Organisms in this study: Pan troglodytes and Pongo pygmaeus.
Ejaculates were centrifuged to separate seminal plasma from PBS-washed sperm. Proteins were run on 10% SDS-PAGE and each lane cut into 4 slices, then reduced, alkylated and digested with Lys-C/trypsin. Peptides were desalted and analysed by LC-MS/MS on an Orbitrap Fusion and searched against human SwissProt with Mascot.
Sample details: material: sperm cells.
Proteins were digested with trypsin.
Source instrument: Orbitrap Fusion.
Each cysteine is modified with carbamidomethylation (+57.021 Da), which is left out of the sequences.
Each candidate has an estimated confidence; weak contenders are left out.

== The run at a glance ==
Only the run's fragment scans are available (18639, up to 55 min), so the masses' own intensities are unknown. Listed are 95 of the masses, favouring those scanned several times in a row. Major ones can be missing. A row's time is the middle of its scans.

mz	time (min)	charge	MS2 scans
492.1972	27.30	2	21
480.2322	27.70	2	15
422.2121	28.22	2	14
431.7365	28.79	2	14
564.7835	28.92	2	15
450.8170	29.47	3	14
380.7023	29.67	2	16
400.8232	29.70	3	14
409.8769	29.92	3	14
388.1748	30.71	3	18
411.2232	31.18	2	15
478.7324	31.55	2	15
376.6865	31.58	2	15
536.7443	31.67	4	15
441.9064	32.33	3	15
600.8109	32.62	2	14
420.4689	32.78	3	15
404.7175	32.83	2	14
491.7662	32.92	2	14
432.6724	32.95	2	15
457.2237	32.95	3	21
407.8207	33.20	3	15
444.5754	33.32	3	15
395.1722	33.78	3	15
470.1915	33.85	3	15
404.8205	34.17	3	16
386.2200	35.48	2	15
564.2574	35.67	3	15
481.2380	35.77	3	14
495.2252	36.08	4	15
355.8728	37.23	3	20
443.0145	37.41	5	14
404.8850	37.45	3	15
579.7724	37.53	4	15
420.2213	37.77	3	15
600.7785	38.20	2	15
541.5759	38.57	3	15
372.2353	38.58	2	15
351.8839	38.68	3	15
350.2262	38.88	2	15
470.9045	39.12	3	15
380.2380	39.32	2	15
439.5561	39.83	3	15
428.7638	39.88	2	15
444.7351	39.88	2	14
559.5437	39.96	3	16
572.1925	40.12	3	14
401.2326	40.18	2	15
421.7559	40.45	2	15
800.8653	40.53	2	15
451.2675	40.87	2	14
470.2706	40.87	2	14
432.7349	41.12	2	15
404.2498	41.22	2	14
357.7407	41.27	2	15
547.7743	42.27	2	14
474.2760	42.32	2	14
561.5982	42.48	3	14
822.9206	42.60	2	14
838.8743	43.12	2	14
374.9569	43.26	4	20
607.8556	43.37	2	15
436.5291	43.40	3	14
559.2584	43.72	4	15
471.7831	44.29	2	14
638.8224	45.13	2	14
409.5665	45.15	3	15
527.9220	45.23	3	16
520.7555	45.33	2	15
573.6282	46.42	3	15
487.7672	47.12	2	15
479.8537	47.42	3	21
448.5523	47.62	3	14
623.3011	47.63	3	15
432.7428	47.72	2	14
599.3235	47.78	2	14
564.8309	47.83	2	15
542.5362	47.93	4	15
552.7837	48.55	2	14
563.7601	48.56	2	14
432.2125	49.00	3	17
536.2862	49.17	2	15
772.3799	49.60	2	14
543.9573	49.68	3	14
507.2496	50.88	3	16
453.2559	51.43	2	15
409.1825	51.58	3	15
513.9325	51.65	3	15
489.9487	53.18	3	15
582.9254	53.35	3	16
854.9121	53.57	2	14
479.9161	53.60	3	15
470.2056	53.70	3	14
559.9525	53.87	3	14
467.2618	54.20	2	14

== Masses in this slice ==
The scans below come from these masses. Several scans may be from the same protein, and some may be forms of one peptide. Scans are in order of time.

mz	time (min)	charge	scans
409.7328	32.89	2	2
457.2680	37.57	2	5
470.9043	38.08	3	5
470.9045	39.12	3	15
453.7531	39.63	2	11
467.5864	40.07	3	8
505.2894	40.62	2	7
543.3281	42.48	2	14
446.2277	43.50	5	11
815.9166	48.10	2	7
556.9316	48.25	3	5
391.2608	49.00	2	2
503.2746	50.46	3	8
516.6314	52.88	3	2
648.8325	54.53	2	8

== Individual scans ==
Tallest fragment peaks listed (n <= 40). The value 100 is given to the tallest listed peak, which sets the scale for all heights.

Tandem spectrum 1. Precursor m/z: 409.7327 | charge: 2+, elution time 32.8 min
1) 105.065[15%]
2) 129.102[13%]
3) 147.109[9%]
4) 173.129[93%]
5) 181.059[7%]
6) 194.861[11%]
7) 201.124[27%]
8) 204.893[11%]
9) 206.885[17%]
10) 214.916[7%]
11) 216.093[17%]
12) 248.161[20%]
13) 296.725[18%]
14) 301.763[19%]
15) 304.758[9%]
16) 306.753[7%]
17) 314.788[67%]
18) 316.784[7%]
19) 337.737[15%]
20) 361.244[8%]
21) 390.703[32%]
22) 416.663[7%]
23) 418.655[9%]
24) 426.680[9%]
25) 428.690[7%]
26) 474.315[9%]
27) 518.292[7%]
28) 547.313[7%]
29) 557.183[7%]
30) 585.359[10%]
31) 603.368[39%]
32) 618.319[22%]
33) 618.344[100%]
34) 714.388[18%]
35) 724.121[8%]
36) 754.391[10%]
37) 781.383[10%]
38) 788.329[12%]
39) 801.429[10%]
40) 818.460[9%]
Candidates, best first:
1. TVAELTGK - 65%
2. SQELLTK - 15%
Source protein: Chromosome 7 open reading frame 31 (SPMIP4, H2QUA5), if the peptide is right
Matched peaks (first sequence):
129.102 → y1-H2O
173.129 → a2
201.124 → b2
547.313 → y5
618.344 → y6
818.460 → precursor

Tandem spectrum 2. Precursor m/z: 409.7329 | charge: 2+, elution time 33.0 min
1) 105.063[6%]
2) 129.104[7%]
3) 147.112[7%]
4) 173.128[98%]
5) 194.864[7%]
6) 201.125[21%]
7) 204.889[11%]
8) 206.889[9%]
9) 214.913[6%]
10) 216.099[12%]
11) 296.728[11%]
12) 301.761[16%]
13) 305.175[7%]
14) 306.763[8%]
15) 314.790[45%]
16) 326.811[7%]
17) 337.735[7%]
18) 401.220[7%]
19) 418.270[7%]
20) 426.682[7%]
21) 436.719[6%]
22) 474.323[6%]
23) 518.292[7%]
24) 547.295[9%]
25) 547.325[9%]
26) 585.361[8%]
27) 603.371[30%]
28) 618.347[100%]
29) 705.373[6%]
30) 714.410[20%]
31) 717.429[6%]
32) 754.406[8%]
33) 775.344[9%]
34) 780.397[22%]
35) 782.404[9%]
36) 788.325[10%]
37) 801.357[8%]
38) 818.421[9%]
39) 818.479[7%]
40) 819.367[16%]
Candidates, best first:
1. TVAELTGK - 80%
Source protein: Chromosome 7 open reading frame 31 (SPMIP4, H2QUA5), if the peptide is right
Matched peaks:
129.104 → y1-H2O
147.112 → y1
173.128 → a2
201.125 → b2
401.220 → precursor-NH3++
418.270 → y4
618.347 → y6

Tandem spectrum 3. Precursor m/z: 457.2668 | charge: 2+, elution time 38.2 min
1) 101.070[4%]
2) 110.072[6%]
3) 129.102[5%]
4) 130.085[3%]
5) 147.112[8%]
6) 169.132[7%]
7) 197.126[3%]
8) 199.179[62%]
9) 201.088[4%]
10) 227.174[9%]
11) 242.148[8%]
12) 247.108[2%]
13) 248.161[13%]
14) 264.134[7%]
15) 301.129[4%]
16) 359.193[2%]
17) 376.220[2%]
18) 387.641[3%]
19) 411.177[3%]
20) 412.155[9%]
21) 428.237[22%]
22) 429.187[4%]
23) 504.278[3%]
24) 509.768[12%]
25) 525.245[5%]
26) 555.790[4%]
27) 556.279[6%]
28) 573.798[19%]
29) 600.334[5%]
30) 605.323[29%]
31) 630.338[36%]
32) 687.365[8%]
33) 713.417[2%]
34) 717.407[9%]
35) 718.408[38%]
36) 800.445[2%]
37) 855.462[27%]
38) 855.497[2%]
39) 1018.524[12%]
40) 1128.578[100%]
Candidates, best first:
1. ILPLDGSAK - 45%
2. LLTDVGPAK - 15%
3. PVDLLGATK - 5%
Matched peaks (first sequence):
129.102 → y1-H2O
130.085 → y1-NH3
147.112 → y1
199.179 → a2
227.174 → b2
687.365 → y7
800.445 → y8
Probably co-isolated: LIQYHLTQQTK (3+, m/z 458.26): y2 248.161, y3 376.220, y4 504.278, y5 605.323, y6 718.408

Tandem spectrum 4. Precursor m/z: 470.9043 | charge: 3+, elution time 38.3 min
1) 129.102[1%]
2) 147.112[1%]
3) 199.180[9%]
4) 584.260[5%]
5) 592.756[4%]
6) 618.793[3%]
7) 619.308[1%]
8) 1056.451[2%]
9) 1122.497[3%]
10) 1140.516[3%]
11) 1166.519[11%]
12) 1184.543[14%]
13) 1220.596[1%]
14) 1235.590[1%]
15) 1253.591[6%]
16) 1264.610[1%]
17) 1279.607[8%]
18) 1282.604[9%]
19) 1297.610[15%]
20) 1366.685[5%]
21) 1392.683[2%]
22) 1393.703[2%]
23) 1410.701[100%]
Candidates, best first:
1. LIKEFSIYMTK, carrying a calcium ion in place of two protons (+37.947 Da) at an undetermined site - 40%
Source protein: Aspartate aminotransferase (GOT2, H2QB89), if the peptide is right
Matched peaks:
129.102 → y1-H2O
147.112 → y1
199.180 → a2
584.260 → y9-NH3++
1056.451 → y8
1166.519 → y9-H2O
1184.543 → y9
1264.610 → b10
1279.607 → y10-H2O
1297.610 → y10

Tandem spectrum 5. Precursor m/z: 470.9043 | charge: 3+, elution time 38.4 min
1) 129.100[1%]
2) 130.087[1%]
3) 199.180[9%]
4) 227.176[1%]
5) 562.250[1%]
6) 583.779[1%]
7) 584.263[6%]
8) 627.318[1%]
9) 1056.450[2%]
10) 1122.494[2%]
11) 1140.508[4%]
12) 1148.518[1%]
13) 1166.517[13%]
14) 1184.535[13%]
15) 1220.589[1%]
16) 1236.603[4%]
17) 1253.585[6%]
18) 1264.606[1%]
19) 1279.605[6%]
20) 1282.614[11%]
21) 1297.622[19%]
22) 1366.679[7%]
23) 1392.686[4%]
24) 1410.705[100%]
Candidates, best first:
1. LIKEFSIYMTK, carrying a potassium ion in place of a proton (+37.956 Da) at an undetermined site - 40%
Source protein: Aspartate aminotransferase (GOT2, H2QB89), if the peptide is right
Matched peaks:
130.087 → y1-NH3
199.180 → a2
227.176 → b2
584.263 → y9-NH3++
1056.450 → y8
1184.535 → y9
1236.603 → a10
1264.606 → b10
1279.605 → y10-H2O
1297.622 → y10
1410.705 → precursor

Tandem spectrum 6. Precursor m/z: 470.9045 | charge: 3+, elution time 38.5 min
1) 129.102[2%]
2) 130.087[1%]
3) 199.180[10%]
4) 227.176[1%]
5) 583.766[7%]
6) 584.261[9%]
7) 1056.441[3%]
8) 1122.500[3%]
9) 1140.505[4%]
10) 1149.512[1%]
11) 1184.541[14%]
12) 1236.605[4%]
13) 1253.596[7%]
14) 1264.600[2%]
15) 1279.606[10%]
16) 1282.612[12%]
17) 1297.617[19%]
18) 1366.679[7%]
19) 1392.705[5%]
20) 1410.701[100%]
Candidates, best first:
1. LIKEFSIYMTK plus a potassium ion in place of a proton (+37.956 Da), site not determined - 40%
Source protein: Aspartate aminotransferase (GOT2, H2QB89), if the peptide is right
Matched peaks:
129.102 → y1-H2O
130.087 → y1-NH3
199.180 → a2
227.176 → b2
583.766 → y9-H2O++
584.261 → y9-NH3++
1056.441 → y8
1184.541 → y9
1236.605 → a10
1264.600 → b10
1279.606 → y10-H2O
1297.617 → y10
1410.701 → precursor

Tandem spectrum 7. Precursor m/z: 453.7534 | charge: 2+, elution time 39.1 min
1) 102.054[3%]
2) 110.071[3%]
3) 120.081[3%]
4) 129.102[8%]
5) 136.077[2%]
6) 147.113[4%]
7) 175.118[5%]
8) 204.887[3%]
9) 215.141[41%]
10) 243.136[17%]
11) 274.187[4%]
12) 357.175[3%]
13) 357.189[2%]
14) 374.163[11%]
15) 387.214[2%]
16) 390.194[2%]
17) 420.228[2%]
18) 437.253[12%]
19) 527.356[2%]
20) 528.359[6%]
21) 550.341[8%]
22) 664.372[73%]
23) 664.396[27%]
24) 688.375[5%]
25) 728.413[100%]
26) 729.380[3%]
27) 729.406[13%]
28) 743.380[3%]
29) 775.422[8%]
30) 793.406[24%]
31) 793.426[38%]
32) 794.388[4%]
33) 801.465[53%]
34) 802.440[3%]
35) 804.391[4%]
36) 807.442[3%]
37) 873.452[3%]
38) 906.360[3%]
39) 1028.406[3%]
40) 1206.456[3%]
Candidates, best first:
1. IENIYVR - 99%
Source protein: Long-chain-fatty-acid--CoA ligase (CK820_G0031730, K7AD39)
Matched peaks:
102.054 → E immonium
136.077 → Y immonium
175.118 → y1
215.141 → a2
243.136 → b2
274.187 → y2
357.175 → b3
420.228 → y3-NH3
437.253 → y3
550.341 → y4
664.372 → y5
775.422 → y6-H2O
793.426 → y6

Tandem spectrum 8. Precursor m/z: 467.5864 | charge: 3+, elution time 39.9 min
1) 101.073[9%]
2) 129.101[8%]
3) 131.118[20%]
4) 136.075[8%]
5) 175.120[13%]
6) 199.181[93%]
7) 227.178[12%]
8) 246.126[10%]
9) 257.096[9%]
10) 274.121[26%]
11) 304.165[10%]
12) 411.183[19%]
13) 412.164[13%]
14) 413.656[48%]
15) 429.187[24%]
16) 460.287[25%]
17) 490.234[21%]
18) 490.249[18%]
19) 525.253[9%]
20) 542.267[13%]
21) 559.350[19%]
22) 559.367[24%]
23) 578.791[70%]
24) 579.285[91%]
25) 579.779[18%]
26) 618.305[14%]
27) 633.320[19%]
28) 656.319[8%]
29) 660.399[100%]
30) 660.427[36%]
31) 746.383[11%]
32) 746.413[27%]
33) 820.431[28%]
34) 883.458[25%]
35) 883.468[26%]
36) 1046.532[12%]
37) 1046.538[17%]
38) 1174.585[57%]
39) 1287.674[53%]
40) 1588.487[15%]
Candidates, best first: not identified

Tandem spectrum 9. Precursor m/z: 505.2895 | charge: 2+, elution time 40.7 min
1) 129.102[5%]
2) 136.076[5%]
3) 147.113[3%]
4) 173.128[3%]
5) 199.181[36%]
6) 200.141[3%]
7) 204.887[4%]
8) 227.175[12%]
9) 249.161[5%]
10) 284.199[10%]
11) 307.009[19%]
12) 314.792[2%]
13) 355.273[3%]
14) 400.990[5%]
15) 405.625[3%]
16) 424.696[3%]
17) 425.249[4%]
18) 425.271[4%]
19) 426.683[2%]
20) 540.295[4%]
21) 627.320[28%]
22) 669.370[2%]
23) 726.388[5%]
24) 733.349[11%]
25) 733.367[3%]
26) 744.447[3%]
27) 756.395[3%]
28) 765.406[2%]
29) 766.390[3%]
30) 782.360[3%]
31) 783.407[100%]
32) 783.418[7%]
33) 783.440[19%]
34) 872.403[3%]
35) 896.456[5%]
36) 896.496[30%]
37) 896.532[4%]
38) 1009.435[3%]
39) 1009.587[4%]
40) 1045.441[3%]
Candidates, best first:
1. ILGVSDHIR - 99%
Source protein: Dpy-19-like 2 (DPY19L2, H2Q6D7)
Matched peaks:
199.181 → a2
227.175 → b2
284.199 → b3
540.295 → y4
627.320 → y5
726.388 → y6
765.406 → y7-H2O
766.390 → y7-NH3
783.407 → y7
896.496 → y8

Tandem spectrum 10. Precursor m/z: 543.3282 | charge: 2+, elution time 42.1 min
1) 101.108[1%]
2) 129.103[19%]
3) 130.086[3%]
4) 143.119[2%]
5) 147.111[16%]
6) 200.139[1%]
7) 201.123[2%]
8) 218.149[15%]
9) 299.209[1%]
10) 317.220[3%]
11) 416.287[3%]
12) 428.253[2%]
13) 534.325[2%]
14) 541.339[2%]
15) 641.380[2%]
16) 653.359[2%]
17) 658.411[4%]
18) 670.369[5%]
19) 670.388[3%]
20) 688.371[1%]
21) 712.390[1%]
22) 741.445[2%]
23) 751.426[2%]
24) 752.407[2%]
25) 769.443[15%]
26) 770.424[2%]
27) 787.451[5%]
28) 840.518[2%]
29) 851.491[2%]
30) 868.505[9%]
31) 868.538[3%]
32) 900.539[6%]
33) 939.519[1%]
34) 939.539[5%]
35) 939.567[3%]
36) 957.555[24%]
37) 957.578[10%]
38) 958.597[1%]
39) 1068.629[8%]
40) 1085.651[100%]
Candidates, best first:
1. KGLELEVVAK - 99%
Source protein: Dpy-19-like 2 (DPY19L2, H2Q6D7)
Matched peaks:
101.108 → a1
129.103 → y1-H2O
130.086 → y1-NH3
147.111 → y1
200.139 → y2-H2O
201.123 → y2-NH3
218.149 → y2
299.209 → b3
317.220 → y3
416.287 → y4
428.253 → b4
534.325 → precursor-H2O++
541.339 → b5
641.380 → y6-NH3
653.359 → b6-NH3
658.411 → y6
670.369 → b6
741.445 → a7
751.426 → b7-H2O
752.407 → b7-NH3
769.443 → b7
770.424 → y7-NH3
787.451 → y7
840.518 → a8
851.491 → b8-NH3
868.505 → b8
900.539 → y8
939.539 → b9
957.555 → y9
1085.651 → precursor

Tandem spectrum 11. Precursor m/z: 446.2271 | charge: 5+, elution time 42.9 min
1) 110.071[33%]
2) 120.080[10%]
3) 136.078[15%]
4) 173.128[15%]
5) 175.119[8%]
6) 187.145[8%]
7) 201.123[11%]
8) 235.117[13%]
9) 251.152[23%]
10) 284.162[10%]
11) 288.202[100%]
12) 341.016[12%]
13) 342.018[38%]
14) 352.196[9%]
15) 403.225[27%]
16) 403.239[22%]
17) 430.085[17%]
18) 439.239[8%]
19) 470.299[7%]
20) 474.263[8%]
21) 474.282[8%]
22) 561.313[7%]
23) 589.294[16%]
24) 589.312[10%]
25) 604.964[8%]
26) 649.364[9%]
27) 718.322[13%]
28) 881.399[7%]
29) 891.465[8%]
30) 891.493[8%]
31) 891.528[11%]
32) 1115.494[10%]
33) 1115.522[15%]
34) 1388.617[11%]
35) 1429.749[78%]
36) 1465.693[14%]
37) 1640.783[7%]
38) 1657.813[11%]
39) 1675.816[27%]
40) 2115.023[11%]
Candidates, best first:
1. LSTLHPIVNHPHYEDADLR - 99%
Source protein: Dpy-19-like 2 (DPY19L2, H2Q6D7)
Matched peaks:
110.071 → H immonium
136.078 → Y immonium
173.128 → a2
175.119 → y1
201.123 → b2
235.117 → int HP
251.152 → int LH
284.162 → b3-H2O
288.202 → y2
352.196 → int TLH
403.225 → y3
474.263 → y4
561.313 → int PIVNH
589.294 → y5
604.964 → y15+++
649.364 → b6
881.399 → y7
1115.522 → y9
1465.693 → y12
1657.813 → y14-H2O
1675.816 → y14

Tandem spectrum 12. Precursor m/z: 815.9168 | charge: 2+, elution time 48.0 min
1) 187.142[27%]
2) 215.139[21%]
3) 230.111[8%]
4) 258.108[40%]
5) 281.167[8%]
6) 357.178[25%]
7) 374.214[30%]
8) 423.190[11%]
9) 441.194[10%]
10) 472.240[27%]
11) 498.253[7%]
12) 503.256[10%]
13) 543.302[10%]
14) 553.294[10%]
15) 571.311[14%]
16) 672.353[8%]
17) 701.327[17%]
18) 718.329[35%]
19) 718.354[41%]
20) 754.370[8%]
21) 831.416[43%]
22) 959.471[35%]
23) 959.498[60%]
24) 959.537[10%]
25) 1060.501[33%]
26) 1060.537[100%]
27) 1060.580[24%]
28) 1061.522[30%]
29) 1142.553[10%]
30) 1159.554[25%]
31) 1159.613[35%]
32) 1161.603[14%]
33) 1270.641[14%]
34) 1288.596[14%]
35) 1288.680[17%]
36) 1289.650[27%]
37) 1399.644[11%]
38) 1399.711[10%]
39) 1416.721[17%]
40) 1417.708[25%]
Candidates, best first:
1. TLQEVTQLSQEAQR - 99%
Source protein: Trifunctional enzyme subunit alpha, mitochondrial (HADHA, H2QHK4)
Matched peaks:
187.142 → a2
215.139 → b2
230.111 → int TQ
258.108 → int QE
357.178 → int QEV
374.214 → y3
472.240 → b4
503.256 → y4
553.294 → b5-H2O
571.311 → b5
672.353 → b6
701.327 → y6-NH3
718.354 → y6
831.416 → y7
959.498 → y8
1060.537 → y9
1159.613 → y10
1270.641 → y11-H2O
1416.721 → y12

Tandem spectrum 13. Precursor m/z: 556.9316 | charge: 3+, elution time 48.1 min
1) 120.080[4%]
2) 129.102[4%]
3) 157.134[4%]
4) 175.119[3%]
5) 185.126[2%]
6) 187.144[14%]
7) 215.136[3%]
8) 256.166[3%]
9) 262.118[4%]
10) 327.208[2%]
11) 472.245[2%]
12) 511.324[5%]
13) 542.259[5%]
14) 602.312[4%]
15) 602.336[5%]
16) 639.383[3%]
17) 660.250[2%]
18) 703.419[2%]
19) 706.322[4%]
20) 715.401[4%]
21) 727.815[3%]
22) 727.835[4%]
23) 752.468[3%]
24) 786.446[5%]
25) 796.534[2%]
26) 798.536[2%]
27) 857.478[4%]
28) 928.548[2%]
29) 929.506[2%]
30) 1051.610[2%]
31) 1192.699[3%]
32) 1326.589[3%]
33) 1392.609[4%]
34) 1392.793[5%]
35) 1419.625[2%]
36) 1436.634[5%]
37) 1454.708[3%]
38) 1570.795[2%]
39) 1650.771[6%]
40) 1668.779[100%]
Candidates, best first: none found

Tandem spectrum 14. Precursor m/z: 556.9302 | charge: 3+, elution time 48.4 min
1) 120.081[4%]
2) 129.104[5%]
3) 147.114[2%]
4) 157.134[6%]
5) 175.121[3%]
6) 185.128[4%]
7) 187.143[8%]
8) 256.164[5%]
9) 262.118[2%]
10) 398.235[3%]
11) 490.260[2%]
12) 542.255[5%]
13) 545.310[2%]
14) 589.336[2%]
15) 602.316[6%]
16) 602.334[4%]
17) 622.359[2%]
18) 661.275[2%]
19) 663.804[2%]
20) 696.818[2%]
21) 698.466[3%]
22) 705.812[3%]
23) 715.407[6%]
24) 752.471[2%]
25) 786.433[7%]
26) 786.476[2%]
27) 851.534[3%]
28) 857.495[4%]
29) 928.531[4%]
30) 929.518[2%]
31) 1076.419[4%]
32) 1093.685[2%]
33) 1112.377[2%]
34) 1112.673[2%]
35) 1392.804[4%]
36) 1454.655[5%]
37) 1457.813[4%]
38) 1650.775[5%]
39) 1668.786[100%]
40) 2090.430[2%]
Candidates, best first:
1. TLQEVTQLSQEAQR with a calcium ion in place of two protons (+37.947 Da); the site is not settled - 30%
2. DCSEINCM[Oxidation]IRVKK - 10%
Source protein: Trifunctional enzyme subunit alpha, mitochondrial (HADHA, H2QHK4), if the peptide is right
Matched peaks (first sequence):
175.121 → y1
187.143 → a2
663.804 → y11++
1454.655 → y12
1668.786 → precursor

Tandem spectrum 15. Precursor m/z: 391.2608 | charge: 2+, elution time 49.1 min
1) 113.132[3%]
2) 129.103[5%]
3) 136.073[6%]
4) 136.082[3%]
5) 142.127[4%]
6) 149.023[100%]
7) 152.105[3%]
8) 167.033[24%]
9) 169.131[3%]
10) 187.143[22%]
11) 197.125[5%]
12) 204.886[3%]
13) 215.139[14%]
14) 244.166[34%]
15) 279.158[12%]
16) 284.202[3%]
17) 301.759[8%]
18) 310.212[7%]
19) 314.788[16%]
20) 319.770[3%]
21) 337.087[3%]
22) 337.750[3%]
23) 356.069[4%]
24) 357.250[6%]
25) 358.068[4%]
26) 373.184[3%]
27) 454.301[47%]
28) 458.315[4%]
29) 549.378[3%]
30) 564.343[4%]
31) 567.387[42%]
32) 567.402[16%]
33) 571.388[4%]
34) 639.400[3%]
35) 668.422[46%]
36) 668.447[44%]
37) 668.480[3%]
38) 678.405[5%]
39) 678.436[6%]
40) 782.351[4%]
Candidates, best first:
1. LTLPLPK - 95%
Source protein: Coiled-coil domain containing 136 (CCDC136, H2QVC2)
Matched peaks:
129.103 → y1-H2O
187.143 → a2
197.125 → b2-H2O
215.139 → b2
244.166 → y2
310.212 → b3-H2O
357.250 → y3
454.301 → y4
567.387 → y5

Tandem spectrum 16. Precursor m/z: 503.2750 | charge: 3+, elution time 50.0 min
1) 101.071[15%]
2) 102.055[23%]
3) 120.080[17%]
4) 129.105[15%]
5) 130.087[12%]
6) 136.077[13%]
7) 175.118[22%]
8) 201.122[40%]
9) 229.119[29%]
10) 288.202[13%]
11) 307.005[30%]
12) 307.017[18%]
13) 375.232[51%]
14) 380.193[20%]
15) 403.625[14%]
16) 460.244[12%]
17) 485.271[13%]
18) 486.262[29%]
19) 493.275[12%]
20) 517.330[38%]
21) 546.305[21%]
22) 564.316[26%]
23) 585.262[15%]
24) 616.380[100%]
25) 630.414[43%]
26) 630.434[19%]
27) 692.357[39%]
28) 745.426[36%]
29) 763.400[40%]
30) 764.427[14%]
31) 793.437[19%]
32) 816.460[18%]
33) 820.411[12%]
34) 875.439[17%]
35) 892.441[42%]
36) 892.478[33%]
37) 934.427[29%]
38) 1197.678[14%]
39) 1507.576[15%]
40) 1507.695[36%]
Candidates, best first:
1. ELHLAQAEIQSLR - 99%
Source protein: Coiled-coil domain containing 136 (CCDC136, H2QVC2)
Matched peaks:
101.071 → Q immonium
102.055 → a1
175.118 → y1
201.122 → int SL
288.202 → y2
375.232 → y3
380.193 → b3
486.262 → y4-NH3
493.275 → b4
546.305 → b5-H2O
564.316 → b5
616.380 → y5
745.426 → y6
763.400 → b7
816.460 → y7
875.439 → b8-NH3
892.441 → b8

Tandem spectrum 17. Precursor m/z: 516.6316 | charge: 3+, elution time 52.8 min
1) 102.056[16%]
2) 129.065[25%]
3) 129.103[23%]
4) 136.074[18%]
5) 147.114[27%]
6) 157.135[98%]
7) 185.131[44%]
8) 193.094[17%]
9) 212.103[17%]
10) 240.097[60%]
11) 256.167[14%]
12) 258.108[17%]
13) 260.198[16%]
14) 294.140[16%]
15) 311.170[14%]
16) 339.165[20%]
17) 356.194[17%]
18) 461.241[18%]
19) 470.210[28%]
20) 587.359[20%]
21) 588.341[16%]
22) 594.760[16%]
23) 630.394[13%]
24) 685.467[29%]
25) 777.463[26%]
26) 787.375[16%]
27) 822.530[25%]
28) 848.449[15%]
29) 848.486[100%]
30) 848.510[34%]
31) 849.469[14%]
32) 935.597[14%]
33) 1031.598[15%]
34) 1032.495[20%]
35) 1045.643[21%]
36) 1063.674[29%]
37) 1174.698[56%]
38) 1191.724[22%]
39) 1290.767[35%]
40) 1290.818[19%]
Candidates, best first:
1. EQVQQLHQLLALK - 99%
Source protein: Leucine-rich repeat and coiled-coil domain-containing protein 1 (LRRCC1, H2QWD0)
Matched peaks:
102.056 → a1
129.103 → y1-H2O
147.114 → y1
240.097 → b2-H2O
258.108 → b2
260.198 → y2
339.165 → b3-H2O
356.194 → int QVQ
685.467 → y6
822.530 → y7
935.597 → y8
1063.674 → y9
1174.698 → y10-NH3
1191.724 → y10
1290.767 → y11

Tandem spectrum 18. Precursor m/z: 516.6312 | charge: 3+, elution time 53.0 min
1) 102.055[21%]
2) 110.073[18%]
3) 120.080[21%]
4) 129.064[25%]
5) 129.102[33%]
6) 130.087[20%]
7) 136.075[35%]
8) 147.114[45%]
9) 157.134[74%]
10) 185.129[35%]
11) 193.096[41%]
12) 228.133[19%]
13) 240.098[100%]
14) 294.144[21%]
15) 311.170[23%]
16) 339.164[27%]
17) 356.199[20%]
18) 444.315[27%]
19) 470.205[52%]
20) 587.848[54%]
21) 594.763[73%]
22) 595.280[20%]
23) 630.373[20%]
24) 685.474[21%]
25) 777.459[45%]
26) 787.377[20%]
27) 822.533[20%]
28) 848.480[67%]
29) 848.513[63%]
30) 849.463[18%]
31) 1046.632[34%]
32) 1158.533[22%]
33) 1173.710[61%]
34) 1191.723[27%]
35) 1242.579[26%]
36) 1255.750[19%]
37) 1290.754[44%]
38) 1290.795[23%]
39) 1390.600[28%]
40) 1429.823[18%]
The same precursor as scan 17 and at about the same time. Shared peaks include that scan's y1, y6, y7, y10 and y11.
Candidates, best first:
1. EQVQQLHQLLALK - 99%
Source protein: Leucine-rich repeat and coiled-coil domain-containing protein 1 (LRRCC1, H2QWD0)
Matched peaks:
102.055 → a1
110.073 → H immonium
129.102 → y1-H2O
130.087 → y1-NH3
147.114 → y1
240.098 → b2-H2O
339.164 → b3-H2O
444.315 → y4
587.848 → y10-NH3++
595.280 → b5-H2O
685.474 → y6
822.533 → y7
1046.632 → y9-NH3
1191.723 → y10
1290.795 → y11

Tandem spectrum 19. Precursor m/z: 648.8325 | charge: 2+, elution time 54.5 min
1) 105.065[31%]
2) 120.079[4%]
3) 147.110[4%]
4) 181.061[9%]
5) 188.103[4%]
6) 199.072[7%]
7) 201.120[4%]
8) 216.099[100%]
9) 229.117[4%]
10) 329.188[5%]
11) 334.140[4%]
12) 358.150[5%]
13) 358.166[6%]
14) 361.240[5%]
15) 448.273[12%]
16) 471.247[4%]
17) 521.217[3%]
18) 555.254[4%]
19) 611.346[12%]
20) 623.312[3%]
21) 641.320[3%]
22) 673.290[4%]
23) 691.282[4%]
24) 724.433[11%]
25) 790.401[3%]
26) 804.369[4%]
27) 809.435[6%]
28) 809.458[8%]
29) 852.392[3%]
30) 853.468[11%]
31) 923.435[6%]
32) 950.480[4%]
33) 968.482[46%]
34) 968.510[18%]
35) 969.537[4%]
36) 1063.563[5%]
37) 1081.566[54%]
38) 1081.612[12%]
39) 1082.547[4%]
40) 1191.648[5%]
Candidates, best first:
1. SQIDELYSTIK - 99%
Source protein: Long-chain-fatty-acid--CoA ligase (CK820_G0031730, K7AD39)
Matched peaks:
147.110 → y1
188.103 → a2
199.072 → b2-NH3
216.099 → b2
229.117 → int ID
329.188 → b3
361.240 → y3
448.273 → y4
471.247 → int IDEL
611.346 → y5
724.433 → y6
853.468 → y7
950.480 → y8-H2O
968.482 → y8
1063.563 → y9-H2O
1081.566 → y9
1191.648 → y10-H2O

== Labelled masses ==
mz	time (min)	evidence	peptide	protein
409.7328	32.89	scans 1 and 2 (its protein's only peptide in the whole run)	TVAELTGK (uncertain)	SPMIP4, if the peptide is right (rests on one peptide)
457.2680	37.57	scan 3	ILPLDGSAK (only a guess)	-
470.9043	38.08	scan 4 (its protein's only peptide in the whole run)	LIKEFSIYMTK and a calcium ion in place of two protons (+37.947 Da), position not fixed by the fragments (only a guess)	GOT2, if the peptide is right (rests on one peptide)
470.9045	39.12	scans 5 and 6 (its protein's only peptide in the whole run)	LIKEFSIYMTK with a potassium ion in place of a proton (+37.956 Da) (unlocalised) (only a guess)	GOT2, if the peptide is right (rests on one peptide)
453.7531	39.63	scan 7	IENIYVR	Long-chain-fatty-acid--CoA ligase (K7AD39)
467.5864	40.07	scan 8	unlabelled	-
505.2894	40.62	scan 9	ILGVSDHIR	DPY19L2
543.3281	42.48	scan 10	KGLELEVVAK	DPY19L2
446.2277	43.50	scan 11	LSTLHPIVNHPHYEDADLR	DPY19L2
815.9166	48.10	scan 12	TLQEVTQLSQEAQR	HADHA
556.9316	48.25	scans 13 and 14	TLQEVTQLSQEAQR plus a calcium ion in place of two protons (+37.947 Da), site not determined (only a guess)	HADHA, if the peptide is right
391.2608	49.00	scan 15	LTLPLPK	CCDC136
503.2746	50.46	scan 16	ELHLAQAEIQSLR	CCDC136
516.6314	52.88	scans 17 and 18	EQVQQLHQLLALK	LRRCC1
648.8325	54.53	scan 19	SQIDELYSTIK	Long-chain-fatty-acid--CoA ligase (K7AD39)

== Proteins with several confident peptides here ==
- Scans 7 and 19: 2 peptides of Long-chain-fatty-acid--CoA ligase (CK820_G0031730, K7AD39). These scans cover residues 573-579 and 687-697 of its 698 residues.
- Scans 9, 10 and 11: 3 peptides of Dpy-19-like 2 (DPY19L2, H2Q6D7). These scans cover residues 66-75, 447-455 and 649-667 of its 758 residues.
- Scans 15 and 16: 2 peptides of Coiled-coil domain containing 136 (CCDC136, H2QVC2). These scans cover residues 142-154 and 588-594 of its 1146 residues.